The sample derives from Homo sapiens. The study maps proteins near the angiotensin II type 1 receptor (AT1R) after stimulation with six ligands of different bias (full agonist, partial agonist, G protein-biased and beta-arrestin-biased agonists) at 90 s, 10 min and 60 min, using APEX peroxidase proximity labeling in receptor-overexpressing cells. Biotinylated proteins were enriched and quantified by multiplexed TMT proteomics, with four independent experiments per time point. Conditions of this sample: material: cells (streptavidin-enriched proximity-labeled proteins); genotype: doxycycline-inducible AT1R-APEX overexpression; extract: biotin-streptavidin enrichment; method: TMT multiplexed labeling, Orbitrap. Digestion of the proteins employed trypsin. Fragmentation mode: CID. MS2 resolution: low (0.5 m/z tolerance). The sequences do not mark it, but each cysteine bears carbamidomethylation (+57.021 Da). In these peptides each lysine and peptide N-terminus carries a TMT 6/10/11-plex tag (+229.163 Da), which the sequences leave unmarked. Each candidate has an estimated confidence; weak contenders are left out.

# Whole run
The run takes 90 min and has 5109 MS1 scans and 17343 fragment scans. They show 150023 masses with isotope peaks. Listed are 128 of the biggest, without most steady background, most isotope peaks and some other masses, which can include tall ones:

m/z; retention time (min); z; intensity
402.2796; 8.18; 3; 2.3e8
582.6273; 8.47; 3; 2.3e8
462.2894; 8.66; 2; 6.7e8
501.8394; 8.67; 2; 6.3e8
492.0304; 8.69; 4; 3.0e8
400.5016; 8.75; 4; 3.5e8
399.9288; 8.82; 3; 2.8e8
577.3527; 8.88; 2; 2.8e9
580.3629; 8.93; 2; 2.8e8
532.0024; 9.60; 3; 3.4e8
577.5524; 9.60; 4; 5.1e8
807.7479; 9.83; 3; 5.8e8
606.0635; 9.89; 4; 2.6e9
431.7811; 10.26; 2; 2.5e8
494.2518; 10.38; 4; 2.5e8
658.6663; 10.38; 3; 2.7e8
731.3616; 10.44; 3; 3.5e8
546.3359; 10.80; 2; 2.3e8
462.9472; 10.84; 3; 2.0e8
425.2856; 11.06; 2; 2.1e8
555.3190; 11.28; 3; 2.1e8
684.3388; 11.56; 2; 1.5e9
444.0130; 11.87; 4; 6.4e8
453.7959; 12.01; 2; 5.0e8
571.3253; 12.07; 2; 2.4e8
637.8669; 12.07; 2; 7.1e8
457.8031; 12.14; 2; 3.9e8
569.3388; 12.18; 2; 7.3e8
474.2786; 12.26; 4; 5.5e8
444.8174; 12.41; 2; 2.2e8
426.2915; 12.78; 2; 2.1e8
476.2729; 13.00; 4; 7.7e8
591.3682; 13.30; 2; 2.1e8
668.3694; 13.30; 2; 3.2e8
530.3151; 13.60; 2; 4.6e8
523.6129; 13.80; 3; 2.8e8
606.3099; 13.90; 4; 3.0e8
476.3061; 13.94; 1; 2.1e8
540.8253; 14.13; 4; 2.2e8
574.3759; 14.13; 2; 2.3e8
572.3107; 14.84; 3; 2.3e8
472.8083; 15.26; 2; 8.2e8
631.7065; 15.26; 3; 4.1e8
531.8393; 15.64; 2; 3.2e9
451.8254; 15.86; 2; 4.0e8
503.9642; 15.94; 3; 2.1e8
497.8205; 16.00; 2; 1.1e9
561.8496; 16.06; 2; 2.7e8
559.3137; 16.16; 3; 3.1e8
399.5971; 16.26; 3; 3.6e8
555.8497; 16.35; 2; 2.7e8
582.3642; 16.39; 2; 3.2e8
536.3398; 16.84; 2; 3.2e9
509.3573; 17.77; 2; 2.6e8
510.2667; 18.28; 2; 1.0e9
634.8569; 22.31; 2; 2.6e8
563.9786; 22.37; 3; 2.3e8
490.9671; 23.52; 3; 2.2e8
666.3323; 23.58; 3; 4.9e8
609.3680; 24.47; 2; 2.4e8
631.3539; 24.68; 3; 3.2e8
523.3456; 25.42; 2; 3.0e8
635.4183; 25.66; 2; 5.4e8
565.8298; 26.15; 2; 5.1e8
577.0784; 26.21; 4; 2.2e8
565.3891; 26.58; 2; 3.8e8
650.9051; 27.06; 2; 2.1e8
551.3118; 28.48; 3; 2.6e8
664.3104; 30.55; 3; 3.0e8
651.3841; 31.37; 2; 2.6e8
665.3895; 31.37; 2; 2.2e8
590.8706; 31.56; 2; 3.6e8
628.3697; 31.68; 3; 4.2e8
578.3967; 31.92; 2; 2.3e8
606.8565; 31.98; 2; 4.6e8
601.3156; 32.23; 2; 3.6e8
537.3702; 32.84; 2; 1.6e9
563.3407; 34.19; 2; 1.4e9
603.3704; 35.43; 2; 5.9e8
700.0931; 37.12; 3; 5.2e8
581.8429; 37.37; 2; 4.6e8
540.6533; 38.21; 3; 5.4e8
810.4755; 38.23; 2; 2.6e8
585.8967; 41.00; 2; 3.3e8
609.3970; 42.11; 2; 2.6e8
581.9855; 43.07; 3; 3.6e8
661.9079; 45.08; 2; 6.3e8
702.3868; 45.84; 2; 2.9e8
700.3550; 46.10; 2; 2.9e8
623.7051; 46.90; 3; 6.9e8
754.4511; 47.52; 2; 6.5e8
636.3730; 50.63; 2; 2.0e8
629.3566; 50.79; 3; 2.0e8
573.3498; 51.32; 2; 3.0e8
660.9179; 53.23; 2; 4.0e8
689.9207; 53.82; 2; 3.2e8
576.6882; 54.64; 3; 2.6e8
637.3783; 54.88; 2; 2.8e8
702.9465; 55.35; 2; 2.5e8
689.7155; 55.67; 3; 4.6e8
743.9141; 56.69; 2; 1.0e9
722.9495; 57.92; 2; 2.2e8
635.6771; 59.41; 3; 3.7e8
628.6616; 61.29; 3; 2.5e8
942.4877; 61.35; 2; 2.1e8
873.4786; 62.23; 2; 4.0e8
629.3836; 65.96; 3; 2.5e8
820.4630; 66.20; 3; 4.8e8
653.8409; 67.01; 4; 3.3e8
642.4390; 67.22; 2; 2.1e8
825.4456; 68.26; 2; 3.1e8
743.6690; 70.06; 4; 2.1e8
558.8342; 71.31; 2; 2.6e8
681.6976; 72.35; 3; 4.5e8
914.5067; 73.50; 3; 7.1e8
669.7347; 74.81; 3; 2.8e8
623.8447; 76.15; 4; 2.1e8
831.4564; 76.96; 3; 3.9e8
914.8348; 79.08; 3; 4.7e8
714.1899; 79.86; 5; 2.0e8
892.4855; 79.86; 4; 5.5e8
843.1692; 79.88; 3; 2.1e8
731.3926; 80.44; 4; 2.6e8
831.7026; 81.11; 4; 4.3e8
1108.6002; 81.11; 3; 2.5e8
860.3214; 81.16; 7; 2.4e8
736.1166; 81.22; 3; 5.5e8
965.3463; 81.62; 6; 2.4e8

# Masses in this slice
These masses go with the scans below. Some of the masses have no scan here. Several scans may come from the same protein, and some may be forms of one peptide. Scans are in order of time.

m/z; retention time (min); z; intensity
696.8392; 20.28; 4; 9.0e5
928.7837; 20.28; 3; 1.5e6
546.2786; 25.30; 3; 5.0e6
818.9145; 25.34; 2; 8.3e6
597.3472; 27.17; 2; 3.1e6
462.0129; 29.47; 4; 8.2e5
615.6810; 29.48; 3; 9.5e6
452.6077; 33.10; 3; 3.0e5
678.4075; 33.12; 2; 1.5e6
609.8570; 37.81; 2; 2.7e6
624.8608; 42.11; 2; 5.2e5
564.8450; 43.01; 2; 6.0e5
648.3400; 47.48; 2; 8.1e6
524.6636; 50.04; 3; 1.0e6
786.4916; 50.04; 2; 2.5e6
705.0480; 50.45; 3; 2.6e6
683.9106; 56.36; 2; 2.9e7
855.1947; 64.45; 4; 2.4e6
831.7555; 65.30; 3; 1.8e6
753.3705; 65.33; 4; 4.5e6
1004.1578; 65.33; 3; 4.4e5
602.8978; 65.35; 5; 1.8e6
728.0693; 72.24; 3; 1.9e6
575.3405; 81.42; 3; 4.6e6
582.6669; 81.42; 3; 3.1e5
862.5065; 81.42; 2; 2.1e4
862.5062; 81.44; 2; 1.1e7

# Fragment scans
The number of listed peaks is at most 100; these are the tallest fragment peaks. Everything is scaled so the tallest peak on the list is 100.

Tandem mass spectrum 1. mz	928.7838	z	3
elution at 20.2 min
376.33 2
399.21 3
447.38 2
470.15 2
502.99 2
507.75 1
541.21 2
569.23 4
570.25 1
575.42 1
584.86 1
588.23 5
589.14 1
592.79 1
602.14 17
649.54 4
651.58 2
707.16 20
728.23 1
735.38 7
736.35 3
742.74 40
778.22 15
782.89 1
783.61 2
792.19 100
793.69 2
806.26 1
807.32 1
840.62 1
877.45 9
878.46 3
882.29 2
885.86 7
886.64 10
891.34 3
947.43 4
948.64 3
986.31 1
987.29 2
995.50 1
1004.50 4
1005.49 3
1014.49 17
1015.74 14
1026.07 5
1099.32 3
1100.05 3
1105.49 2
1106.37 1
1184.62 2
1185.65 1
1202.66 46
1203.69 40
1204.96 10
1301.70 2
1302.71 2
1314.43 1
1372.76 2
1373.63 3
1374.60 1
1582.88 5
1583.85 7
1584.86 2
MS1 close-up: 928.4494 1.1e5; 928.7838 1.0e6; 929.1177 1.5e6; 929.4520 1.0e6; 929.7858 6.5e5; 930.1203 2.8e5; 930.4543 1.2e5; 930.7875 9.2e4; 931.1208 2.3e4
Peaks accounted for:
792.19,b13++
1202.66,y9
1203.69,y9 13C
742.74,b12++
707.16,b11++
1014.49,b7
602.14,y9++
1204.96,b21++
877.45,b6
885.86,y15++
588.23,b3
1582.88,b13
649.54,b10++
1004.50,y7
947.43,y6
878.46,b6 13C
1099.32,y19++
1005.49,y7 13C
1372.76,y11
1184.62,y9-H2O
502.99,y7++
1185.65,y9-H2O 13C
589.14,b3 13C
Match: NEDFAAHPGEDAVPTGPDCQAK (0.99)
From: A-kinase anchor protein 12 (AKAP12, Q02952)

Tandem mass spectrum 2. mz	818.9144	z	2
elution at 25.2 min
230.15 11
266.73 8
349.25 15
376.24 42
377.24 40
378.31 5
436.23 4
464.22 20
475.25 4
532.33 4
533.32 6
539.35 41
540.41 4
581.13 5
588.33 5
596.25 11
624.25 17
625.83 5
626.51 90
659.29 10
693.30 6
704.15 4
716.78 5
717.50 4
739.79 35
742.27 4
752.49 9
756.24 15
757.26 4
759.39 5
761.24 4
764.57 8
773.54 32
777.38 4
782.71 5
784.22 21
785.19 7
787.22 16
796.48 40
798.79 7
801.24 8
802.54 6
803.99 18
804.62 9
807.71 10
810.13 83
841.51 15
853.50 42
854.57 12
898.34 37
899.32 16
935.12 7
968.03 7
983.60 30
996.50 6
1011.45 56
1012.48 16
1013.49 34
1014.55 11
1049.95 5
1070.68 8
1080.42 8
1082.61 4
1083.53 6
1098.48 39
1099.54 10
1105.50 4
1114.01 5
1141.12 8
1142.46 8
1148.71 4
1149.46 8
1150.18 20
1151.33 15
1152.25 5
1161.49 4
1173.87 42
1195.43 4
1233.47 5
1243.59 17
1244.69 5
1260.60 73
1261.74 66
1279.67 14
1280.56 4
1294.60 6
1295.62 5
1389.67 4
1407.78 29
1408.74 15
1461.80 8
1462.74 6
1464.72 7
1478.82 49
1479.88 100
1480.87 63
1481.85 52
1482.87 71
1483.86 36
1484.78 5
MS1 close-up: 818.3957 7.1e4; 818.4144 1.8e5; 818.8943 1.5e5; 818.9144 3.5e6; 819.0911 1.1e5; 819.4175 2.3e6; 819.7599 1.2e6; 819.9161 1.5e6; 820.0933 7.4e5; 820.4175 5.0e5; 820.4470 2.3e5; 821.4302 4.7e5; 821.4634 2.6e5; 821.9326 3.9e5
Peaks accounted for:
626.51,y3
810.13,prec-H2O++
1260.60,y9
1261.74,y9 13C
1011.45,b7
853.50,y6
376.24,y1
539.35,y2
796.48,y5
1098.48,b8
898.34,b6
1013.49,y7
784.22,b4
464.22,b2
624.25,b3
1243.59,b9-H2O or y9-NH3
899.32,b6 13C
1012.48,b7 13C
349.25,a1
756.24,a4
854.57,y6 13C
1014.55,y7 13C
596.25,a3
1099.54,b8 13C
1080.42,b8-H2O
785.19,b4 13C
996.50,y7-NH3
436.23,a2
540.41,y2 13C
Match: FSCCGGISYK (0.99)
From: Tetraspanin-33 (TSPAN33, Q86UF1)

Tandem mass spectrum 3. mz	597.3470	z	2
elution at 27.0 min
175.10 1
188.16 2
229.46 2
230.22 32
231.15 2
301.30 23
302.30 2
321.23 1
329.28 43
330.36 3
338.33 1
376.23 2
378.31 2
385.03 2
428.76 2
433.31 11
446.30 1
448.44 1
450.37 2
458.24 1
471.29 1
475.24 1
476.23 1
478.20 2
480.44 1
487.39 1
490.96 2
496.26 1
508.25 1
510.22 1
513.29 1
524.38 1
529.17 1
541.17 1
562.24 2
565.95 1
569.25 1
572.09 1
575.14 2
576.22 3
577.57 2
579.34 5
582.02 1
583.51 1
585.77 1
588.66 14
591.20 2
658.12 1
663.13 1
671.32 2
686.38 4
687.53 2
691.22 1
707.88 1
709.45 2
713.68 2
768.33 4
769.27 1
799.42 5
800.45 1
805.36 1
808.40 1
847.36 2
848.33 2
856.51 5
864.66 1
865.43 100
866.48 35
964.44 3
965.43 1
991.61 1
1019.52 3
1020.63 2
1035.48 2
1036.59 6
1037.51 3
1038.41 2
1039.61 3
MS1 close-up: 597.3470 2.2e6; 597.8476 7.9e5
Peaks accounted for:
865.43,y7
329.28,b1
866.48,y7 13C
301.30,a1
588.66,prec-H2O++
433.31,y7++
856.51,b6
799.42,b5
768.33,y6
686.38,b4
1019.52,b7
848.33,y7-NH3
687.53,b4 13C
1020.63,b7 13C
800.45,b5 13C
769.27,y6 13C
Match: VPPYLGYR (0.99)
From: Frizzled-7 (FZD7, O75084)

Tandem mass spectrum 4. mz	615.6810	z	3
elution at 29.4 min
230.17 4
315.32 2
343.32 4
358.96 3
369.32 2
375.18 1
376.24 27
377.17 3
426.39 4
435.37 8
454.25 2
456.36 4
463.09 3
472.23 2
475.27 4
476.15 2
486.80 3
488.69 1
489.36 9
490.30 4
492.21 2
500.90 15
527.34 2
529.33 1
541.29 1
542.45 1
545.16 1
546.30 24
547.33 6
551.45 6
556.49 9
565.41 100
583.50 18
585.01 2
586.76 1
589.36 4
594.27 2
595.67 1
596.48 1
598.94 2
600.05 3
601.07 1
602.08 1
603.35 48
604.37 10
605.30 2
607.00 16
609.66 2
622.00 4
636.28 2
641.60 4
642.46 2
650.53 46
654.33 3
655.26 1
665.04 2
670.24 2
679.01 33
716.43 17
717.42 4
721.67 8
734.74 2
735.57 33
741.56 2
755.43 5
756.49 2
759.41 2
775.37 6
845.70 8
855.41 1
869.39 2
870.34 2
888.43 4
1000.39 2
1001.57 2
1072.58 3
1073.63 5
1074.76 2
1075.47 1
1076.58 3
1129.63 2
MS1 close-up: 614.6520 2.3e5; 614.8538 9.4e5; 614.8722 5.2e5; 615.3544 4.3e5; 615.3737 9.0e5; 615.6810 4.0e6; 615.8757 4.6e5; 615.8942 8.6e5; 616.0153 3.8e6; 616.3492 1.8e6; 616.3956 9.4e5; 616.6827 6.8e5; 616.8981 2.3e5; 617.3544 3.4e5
Peaks accounted for:
565.41,b8++
603.35,y4
650.53,b10++
735.57,b12++
679.01,b11++
376.24,y1
546.30,y3 or y8++
716.43,y5
500.90,b7++
604.37,y4 13C
556.49,b8-H2O++
489.36,y2
435.37,b6++
755.43,b5
717.42,y5 13C
622.00,b9++
490.30,y2 13C
377.17,y1 13C
654.33,b4
1072.58,y8-H2O
756.49,b5 13C
1129.63,b8
655.26,b4 13C
Match: SHSITNMEIGGLK (0.99)
From: Erbin (ERBIN, Q96RT1)

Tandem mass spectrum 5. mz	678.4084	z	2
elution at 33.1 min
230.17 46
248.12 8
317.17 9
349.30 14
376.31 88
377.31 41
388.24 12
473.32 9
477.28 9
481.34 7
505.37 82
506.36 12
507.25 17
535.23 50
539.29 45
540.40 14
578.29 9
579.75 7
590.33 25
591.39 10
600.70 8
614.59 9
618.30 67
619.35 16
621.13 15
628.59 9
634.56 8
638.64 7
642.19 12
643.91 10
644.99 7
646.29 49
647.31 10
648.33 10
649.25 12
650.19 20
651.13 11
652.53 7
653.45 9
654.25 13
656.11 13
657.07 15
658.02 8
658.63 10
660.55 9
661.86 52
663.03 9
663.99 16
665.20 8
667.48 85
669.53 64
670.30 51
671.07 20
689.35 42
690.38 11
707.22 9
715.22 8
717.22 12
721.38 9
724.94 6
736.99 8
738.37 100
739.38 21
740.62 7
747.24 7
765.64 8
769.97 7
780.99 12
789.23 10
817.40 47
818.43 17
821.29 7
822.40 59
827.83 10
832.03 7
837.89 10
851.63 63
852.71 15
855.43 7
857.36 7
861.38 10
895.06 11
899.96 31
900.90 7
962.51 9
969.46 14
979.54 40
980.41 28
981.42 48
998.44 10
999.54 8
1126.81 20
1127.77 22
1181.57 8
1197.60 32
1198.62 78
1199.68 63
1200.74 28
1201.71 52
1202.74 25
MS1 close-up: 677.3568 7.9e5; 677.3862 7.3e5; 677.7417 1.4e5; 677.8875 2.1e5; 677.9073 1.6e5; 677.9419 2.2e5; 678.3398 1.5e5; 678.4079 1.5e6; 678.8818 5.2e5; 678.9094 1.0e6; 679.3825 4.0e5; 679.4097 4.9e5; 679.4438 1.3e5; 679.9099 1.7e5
Peaks accounted for:
738.37,y4
376.31,y1
667.48,y3
505.37,b2
618.30,b3
669.53,prec-H2O++
851.63,y5
817.40,b5
539.29,y2
689.35,b4
979.54,y6
590.33,a3
739.38,y4 13C
818.43,b5 13C
619.35,b3 13C
852.71,y5 13C
349.30,a1
540.40,y2 13C
506.36,b2 13C
649.25,y3-H2O
690.38,b4 13C
477.28,a2
721.38,y4-NH3
962.51,b6-H2O or y6-NH3
Match: FQIAQYK (0.99)
From: Thymidine kinase, cytosolic (TK1, P04183)

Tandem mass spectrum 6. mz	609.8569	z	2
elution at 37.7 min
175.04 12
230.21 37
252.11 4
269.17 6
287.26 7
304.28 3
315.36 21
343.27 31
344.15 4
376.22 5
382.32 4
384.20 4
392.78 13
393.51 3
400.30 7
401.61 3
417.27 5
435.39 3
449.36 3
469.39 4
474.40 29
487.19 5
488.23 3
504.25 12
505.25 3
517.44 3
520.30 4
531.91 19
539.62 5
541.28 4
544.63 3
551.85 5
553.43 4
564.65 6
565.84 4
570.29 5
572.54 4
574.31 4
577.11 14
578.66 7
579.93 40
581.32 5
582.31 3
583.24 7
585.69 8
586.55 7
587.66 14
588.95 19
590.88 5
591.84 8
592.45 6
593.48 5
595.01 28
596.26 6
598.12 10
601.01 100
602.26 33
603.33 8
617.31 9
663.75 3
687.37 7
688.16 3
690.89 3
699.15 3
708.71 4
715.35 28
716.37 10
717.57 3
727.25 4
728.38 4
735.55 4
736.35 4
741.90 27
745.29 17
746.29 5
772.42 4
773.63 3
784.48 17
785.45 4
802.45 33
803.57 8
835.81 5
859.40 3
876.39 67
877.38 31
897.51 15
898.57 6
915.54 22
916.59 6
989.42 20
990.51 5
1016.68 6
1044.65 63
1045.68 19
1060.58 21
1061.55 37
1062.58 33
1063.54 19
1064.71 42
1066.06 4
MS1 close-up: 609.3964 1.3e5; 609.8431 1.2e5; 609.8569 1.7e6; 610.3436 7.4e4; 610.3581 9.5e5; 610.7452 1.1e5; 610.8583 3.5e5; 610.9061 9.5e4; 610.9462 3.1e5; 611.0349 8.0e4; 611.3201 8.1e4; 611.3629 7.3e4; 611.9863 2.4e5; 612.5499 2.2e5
Peaks accounted for:
601.01,prec-H2O++
876.39,y7
1044.65,b7
602.26,b3
802.45,b5
877.38,y7 13C
343.27,b1
474.40,b2
715.35,b4
915.54,b6
315.36,a1
1045.68,b7 13C
745.29,y6
784.48,b5-H2O
897.51,b6-H2O
175.04,y1
504.25,y4
716.37,b4 13C
617.31,y5
803.57,b5 13C
603.33,b3 13C
916.59,b6 13C
487.19,y4-NH3
746.29,y6 13C
417.27,y3
574.31,a3
859.40,y7-NH3
505.25,y4 13C
304.28,y2
Match: IMQLSLER (0.99)
From: Angiomotin-like protein 1 (AMOTL1, Q8IY63)

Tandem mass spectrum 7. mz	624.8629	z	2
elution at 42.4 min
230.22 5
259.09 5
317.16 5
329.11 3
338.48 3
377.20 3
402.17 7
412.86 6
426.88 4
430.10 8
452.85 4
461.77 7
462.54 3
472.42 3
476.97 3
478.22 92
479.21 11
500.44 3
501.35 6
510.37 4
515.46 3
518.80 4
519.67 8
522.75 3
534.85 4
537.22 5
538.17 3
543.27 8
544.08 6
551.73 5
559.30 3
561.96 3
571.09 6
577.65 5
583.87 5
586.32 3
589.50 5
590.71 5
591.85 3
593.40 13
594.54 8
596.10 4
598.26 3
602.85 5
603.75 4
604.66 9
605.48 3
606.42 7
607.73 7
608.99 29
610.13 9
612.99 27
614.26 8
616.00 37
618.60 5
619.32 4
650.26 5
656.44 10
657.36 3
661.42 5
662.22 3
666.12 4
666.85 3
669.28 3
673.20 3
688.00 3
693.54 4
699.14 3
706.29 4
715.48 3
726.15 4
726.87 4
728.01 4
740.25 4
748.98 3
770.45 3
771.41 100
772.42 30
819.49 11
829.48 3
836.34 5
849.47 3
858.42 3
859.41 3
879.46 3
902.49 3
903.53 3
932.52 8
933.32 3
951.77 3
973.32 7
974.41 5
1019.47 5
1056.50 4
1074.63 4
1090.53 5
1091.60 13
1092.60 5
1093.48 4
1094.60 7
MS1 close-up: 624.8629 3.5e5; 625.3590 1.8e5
Peaks accounted for:
771.41,b5
478.22,y4
616.00,prec-H2O++
772.42,b5 13C
593.40,y5
479.21,y4 13C
819.49,y7
656.44,b4
543.27,b3
932.52,y8
317.16,b1
1074.63,b8
706.29,y6
657.36,b4 13C
902.49,b6
Match: SILLDMATR (0.99)
From: Bromodomain and WD repeat-containing protein 1 (BRWD1, Q9NSI6) (or a close relative)

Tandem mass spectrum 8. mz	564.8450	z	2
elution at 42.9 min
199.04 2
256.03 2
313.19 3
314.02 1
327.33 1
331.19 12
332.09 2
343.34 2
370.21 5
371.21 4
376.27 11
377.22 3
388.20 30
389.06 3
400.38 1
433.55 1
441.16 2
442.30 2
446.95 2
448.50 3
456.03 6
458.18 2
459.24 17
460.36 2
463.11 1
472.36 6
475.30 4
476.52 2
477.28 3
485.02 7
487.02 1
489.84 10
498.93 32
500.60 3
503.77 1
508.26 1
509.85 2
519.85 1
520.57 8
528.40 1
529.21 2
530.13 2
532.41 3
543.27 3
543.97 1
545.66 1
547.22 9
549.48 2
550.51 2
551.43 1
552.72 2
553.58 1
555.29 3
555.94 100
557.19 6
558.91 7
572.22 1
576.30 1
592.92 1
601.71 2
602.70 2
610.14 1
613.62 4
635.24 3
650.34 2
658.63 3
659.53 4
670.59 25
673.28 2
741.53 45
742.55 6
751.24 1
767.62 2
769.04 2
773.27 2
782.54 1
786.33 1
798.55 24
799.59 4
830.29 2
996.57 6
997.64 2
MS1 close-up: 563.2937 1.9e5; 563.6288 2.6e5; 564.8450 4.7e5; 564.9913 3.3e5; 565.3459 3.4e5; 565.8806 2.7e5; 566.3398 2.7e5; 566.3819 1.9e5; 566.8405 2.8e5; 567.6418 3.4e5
Peaks accounted for:
555.94,prec-H2O++
741.53,b5
388.20,y4
670.59,b4
798.55,b6
459.24,y5
331.19,y3
996.57,b8
742.55,b5 13C
370.21,y4-H2O
799.59,b6 13C
313.19,y3-H2O
389.06,y4 13C
555.29,y6-NH3
673.28,y7
442.30,y5-NH3
460.36,y5 13C
997.64,b8 13C
Match: IITLAGPTN (0.99)
From: Poly(rC)-binding protein 2 (PCBP2, Q15366)

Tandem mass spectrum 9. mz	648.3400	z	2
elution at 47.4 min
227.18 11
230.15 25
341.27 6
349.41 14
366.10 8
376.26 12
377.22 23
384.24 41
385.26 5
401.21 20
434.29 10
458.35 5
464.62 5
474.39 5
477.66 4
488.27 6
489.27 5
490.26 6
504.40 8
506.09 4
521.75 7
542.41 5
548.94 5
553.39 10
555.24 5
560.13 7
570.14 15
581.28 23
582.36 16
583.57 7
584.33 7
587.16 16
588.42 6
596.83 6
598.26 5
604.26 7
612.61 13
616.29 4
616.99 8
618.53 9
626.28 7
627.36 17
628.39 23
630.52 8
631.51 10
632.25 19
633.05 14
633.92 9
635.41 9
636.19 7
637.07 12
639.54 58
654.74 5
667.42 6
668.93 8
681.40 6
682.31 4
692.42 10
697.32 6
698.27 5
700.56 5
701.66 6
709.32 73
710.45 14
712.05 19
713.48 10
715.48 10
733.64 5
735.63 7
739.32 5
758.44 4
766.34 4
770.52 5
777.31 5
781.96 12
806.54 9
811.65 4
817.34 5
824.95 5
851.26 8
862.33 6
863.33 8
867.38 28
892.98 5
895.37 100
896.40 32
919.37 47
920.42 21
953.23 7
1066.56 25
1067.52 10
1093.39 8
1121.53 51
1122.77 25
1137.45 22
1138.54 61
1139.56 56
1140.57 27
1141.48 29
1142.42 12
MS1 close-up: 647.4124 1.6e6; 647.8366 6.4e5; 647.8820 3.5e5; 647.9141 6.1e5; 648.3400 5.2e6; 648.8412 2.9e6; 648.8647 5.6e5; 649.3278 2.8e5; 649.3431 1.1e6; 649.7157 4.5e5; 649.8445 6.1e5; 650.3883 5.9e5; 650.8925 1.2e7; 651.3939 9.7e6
Peaks accounted for:
895.37,b5
709.32,b4
639.54,prec-H2O++
1121.53,b7
919.37,y7
896.40,b5 13C
867.38,a5
581.28,b3
377.22,b1
920.42,y7 13C
401.21,y3
587.16,y4
710.45,b4 13C
553.39,a3
434.29,b2
681.40,a4
862.33,y6
697.32,y5-H2O
Match: FGFQWPER (0.99)
From: Frizzled-7 (FZD7, O75084) (or a close relative)

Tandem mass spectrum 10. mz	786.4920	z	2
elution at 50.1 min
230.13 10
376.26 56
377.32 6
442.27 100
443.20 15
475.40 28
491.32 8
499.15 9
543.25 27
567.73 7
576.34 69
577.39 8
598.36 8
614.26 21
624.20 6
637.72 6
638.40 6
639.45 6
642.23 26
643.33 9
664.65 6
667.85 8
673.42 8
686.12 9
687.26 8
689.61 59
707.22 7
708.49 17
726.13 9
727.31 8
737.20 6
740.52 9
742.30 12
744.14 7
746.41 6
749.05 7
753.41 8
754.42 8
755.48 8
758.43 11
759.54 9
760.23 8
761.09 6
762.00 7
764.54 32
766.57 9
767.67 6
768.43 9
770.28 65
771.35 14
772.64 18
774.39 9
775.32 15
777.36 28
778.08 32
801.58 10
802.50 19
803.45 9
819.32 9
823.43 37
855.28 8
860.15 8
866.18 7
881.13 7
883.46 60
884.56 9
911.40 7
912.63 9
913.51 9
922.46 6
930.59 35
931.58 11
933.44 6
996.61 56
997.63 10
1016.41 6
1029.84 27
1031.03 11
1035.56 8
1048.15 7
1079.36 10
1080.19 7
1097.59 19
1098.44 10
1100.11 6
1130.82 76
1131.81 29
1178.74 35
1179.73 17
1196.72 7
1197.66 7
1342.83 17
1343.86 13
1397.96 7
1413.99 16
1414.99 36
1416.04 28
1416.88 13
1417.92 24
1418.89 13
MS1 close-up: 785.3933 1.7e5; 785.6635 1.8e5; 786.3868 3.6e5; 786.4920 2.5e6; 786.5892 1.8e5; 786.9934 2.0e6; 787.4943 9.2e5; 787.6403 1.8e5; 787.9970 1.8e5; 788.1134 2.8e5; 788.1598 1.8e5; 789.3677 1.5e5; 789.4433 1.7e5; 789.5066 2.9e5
Peaks accounted for:
442.27,b2
1130.82,y8
576.34,y3
770.28,b5
883.46,b6
689.61,y4
376.26,y1
996.61,b7
1178.74,b9-H2O
930.59,y6
1131.81,y8 13C
475.40,y2
777.36,prec-H2O++
543.25,b3
642.23,b4
614.26,a4 or y9-H2O++
802.50,y5
1097.59,b8
1179.73,b9-H2O 13C
443.20,b2 13C
771.35,b5 13C
931.58,y6 13C
997.63,b7 13C
1098.44,b8 13C
643.33,b4 13C
884.56,b6 13C
803.45,y5 13C
753.41,b5-NH3
577.39,y3 13C
1196.72,b9
377.32,y1 13C
624.20,b4-H2O
Match: PDTVQLLTVK (0.99)
From: A-kinase anchor protein 12 (AKAP12, Q02952)

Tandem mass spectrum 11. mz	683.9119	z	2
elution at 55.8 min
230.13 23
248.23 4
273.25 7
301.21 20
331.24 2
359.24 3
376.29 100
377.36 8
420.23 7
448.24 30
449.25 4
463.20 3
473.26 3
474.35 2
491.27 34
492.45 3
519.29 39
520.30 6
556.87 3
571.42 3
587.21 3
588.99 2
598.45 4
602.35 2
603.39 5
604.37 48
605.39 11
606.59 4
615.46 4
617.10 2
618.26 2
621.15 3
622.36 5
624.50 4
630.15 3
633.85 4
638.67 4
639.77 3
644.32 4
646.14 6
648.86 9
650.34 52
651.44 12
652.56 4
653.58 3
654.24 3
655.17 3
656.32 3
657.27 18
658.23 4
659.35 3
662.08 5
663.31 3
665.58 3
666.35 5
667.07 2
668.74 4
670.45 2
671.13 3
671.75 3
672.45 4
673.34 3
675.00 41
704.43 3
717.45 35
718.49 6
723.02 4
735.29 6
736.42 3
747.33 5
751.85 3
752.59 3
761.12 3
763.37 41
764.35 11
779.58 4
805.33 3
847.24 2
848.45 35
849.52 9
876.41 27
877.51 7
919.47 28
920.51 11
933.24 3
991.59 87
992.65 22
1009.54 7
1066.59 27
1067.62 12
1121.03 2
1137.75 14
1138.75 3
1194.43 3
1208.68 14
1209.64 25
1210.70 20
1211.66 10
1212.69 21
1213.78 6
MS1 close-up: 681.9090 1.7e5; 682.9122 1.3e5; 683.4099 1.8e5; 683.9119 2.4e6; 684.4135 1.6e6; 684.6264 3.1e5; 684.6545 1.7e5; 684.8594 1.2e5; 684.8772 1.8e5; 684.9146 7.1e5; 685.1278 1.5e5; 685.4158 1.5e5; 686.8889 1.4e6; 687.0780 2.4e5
Peaks accounted for:
376.29,y1
991.59,b7
650.34,b4
604.37,y3
763.37,b5
675.00,prec-H2O++
519.29,b3
717.45,y4
848.45,y5
491.27,y2 or a3
448.24,b2
919.47,y6
1066.59,y7
876.41,b6
992.65,b7 13C
301.21,b1
1067.62,y7 13C
651.44,b4 13C
764.35,b5 13C
605.39,y3 13C
920.51,y6 13C
849.52,y5 13C
377.36,y1 13C
420.23,a2
273.25,a1
877.51,b6 13C
520.30,b3 13C
718.49,y4 13C
622.36,a4
449.25,b2 13C
473.26,y2-H2O
Match: AFAMIIDK (0.99)
From: Poly(rC)-binding protein 2 (PCBP2, Q15366) (or a close relative)

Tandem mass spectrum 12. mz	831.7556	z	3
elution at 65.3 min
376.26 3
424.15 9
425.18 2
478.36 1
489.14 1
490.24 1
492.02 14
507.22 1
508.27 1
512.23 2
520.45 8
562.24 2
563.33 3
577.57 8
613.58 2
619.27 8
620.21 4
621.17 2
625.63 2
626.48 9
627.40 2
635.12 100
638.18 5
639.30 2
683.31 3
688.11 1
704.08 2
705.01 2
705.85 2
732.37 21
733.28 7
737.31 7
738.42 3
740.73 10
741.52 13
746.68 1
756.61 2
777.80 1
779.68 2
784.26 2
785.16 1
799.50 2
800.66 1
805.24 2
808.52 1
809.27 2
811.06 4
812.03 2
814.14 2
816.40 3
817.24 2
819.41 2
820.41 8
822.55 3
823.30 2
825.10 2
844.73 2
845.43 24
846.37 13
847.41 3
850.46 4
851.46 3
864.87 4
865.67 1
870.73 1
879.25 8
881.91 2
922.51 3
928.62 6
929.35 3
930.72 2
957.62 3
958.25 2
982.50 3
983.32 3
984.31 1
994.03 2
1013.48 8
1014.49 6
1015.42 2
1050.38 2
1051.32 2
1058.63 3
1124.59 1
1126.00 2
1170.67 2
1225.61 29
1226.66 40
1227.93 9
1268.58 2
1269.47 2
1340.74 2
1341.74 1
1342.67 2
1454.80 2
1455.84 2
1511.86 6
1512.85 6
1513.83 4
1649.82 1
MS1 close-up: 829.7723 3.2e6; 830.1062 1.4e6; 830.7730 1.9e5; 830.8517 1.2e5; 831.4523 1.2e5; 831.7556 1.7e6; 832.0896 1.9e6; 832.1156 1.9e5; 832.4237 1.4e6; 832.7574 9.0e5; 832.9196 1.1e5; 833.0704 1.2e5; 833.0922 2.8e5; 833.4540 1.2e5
Peaks accounted for:
635.12,b9++
1225.61,y10
845.43,b5
732.37,b4
492.02,b6++
846.37,b5 13C
740.73,b11++
626.48,b9-NH3++
577.57,b8++
619.27,b3
1013.48,y8
737.31,y6
733.28,b4 13C
928.62,b14++
1014.49,y8 13C
638.18,y5
850.46,y7
683.31,b10++
738.42,y6 13C
982.50,b6
822.55,b12++
851.46,y7 13C
639.30,y5 13C
994.03,b15++
1268.58,b9
Match: NFQIIHGNDPDYIVMQFGR (0.99)
From: Tubby protein homolog (TUB, P50607)

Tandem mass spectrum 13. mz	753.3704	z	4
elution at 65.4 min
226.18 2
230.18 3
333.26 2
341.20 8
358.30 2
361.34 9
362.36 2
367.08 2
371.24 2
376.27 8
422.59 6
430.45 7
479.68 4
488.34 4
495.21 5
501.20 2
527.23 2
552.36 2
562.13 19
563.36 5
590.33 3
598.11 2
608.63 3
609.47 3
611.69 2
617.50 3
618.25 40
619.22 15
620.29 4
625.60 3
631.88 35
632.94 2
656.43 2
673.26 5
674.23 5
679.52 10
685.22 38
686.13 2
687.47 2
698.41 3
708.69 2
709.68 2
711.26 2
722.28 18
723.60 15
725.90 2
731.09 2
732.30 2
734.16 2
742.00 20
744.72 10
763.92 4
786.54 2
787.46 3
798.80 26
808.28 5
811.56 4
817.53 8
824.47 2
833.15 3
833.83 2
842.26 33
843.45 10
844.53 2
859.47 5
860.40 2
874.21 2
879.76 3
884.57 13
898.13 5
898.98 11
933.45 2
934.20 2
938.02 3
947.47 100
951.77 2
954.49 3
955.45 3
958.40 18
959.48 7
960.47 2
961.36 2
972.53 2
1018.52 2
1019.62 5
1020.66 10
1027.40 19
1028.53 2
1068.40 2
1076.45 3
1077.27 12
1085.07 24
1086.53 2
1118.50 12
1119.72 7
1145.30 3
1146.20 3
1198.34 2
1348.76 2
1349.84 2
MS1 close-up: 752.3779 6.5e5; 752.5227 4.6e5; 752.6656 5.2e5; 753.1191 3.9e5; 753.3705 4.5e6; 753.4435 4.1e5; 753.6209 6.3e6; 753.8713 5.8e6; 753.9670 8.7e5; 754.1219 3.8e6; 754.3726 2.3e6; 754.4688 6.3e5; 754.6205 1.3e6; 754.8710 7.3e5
Peaks accounted for:
947.47,y13++
618.25,b3
685.22,y14+++
631.88,y13+++
842.26,y11++
798.80,y10++ or y17+++
742.00,y9++
1027.40,y14++
958.40,b6
722.28,y3
723.60,y15+++
619.22,b3 13C
1118.50,b7
361.34,b1
376.27,y1
959.48,b6 13C
859.47,y4
955.45,y5-NH3
590.33,a3
972.53,y5
1086.53,y6-NH3
860.40,y4 13C
362.36,b1 13C
Match: MPCPQDCPISLHELMIHCWK (0.99)
From: Tyrosine-protein kinase Fyn (FYN, P06241)

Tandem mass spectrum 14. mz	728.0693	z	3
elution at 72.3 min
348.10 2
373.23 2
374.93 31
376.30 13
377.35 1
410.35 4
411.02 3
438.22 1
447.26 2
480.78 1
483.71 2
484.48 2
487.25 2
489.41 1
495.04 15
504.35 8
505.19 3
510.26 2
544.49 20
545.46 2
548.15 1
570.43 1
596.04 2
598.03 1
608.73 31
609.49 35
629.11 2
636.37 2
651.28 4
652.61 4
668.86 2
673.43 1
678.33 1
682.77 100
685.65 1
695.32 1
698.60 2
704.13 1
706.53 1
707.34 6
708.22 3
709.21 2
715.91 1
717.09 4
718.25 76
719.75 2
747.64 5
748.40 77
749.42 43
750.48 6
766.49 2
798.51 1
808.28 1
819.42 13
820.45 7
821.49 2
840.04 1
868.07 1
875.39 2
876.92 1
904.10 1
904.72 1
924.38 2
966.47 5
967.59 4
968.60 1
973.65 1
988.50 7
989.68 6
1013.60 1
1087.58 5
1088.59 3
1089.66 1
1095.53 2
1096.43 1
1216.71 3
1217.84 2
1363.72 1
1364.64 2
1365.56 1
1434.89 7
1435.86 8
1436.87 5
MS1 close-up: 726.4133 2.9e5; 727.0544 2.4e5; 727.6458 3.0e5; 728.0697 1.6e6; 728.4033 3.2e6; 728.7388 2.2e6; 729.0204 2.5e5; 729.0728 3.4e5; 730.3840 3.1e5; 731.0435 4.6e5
Peaks accounted for:
682.77,b10++
748.40,y4
718.25,b11++
749.42,y4 13C
374.93,y4++
608.73,b9++
544.49,b8++
495.04,b7++
819.42,y5
376.30,y1
504.35,y2
988.50,b7
820.45,y5 13C
707.34,b4
989.68,b7 13C
1087.58,b8
966.47,y6
410.35,y5++
651.28,y3
967.59,y6 13C
1088.59,b8 13C
708.22,b4 13C
1216.71,b9
505.19,y2 13C
1217.84,b9 13C
483.71,y6++
875.39,b6
487.25,y2-NH3
377.35,y1 13C
1363.72,b10
Match: GQEYPAIVEFAPFQK (0.99)
From: Regulator of nonsense transcripts 3B (UPF3B, Q9BZI7)

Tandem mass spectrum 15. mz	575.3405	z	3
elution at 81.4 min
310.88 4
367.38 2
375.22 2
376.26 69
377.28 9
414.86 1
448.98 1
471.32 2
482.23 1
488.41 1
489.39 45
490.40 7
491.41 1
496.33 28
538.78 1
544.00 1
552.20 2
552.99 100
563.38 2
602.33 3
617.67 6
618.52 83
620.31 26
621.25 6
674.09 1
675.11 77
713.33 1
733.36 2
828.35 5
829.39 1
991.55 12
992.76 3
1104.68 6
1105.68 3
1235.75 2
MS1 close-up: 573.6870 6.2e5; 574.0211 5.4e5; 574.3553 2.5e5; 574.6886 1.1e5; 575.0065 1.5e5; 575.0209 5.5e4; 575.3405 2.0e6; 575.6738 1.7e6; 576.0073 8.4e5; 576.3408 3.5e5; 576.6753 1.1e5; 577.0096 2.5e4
Peaks accounted for:
552.99,b7++
618.52,b8++
675.11,b9++
376.26,y1
489.39,y2
496.33,b6++
620.31,y3
991.55,b6
377.28,y1 13C
490.40,y2 13C
621.25,y3 13C
1104.68,b7
828.35,b5
310.88,y3++
602.33,y3-H2O
1105.68,b7 13C
1235.75,b8
829.39,b5 13C
Match: EQLIDYLMLK (0.99)
From: Erbin (ERBIN, Q96RT1)

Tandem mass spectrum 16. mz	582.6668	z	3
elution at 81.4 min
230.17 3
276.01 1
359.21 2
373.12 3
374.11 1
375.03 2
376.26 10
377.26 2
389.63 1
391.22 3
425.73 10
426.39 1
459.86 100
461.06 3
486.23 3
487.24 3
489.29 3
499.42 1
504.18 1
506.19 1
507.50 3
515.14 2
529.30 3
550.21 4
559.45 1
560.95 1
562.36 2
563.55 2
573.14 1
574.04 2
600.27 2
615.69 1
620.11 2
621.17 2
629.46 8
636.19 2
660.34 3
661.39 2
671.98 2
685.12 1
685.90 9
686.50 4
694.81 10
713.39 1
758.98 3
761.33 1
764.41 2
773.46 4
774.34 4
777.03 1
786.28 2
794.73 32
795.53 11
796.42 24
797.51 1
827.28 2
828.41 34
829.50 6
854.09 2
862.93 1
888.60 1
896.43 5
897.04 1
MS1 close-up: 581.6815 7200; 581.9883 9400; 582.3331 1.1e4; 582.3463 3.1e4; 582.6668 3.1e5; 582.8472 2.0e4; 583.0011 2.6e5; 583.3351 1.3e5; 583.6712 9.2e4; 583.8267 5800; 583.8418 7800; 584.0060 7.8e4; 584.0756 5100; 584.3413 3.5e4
Peaks accounted for:
694.81,y9++
376.26,y1
425.73,b5++
629.46,b8++
896.43,y5
489.29,y2
574.04,y7++
377.26,y1 13C
Match: EQLIDYLMLK, carrying a sodium ion in place of a proton (+21.982 Da) at an undetermined site (0.40); alternatively something unlisted (0.60)
From: Erbin (ERBIN, Q96RT1), if the peptide is right

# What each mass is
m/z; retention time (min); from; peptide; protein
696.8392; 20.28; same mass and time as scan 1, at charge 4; NEDFAAHPGEDAVPTGPDCQAK; AKAP12
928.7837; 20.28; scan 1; NEDFAAHPGEDAVPTGPDCQAK; AKAP12
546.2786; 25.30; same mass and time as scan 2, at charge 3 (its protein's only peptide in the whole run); FSCCGGISYK; TSPAN33 (rests on one peptide)
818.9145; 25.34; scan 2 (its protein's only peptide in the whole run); FSCCGGISYK; TSPAN33 (rests on one peptide)
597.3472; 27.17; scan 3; VPPYLGYR; FZD7
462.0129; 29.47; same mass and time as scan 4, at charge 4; SHSITNMEIGGLK; ERBIN
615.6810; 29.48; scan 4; SHSITNMEIGGLK; ERBIN
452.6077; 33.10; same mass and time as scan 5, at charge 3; FQIAQYK; TK1
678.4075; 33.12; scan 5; FQIAQYK; TK1
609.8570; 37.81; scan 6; IMQLSLER; AMOTL1
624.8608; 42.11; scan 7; SILLDMATR; BRWD1 (or a close relative)
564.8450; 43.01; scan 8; IITLAGPTN; PCBP2
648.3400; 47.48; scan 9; FGFQWPER; FZD7 (or a close relative)
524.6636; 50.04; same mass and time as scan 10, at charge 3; PDTVQLLTVK; AKAP12
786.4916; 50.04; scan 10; PDTVQLLTVK; AKAP12
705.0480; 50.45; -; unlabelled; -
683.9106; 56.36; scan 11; AFAMIIDK; PCBP2 (or a close relative)
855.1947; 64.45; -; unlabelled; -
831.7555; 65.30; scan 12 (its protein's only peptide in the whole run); NFQIIHGNDPDYIVMQFGR; TUB (rests on one peptide)
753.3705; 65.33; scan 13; MPCPQDCPISLHELMIHCWK; FYN
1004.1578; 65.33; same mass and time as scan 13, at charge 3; MPCPQDCPISLHELMIHCWK; FYN
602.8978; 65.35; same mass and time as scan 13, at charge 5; MPCPQDCPISLHELMIHCWK; FYN
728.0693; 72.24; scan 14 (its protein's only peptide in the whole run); GQEYPAIVEFAPFQK; UPF3B (rests on one peptide)
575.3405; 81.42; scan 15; EQLIDYLMLK; ERBIN
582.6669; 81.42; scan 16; EQLIDYLMLK with a sodium ion in place of a proton (+21.982 Da) (unlocalised) (only a guess); ERBIN, if the peptide is right
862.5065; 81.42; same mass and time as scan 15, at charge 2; EQLIDYLMLK; ERBIN
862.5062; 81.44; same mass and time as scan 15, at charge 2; EQLIDYLMLK; ERBIN

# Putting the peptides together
- Scans 1 and 10: 2 peptides of A-kinase anchor protein 12 (AKAP12, Q02952). These scans cover residues 193-202 and 1461-1482 of its 1782 residues.
- Scans 3 and 9: 2 peptides of Frizzled-7 (FZD7, O75084). These scans cover residues 138-145 and 216-223 of its 574 residues. 1 of the peptides could also come from a close relative.
- Scans 4 and 15: 2 peptides of Erbin (ERBIN, Q96RT1). These scans cover residues 870-882 and 1288-1297 of its 1412 residues. Scan 16 may belong here too.
- Scans 8 and 11: 2 peptides of Poly(rC)-binding protein 2 (PCBP2, Q15366). These scans cover residues 58-66 and 71-78 of its 365 residues. 1 of the peptides could also come from a close relative.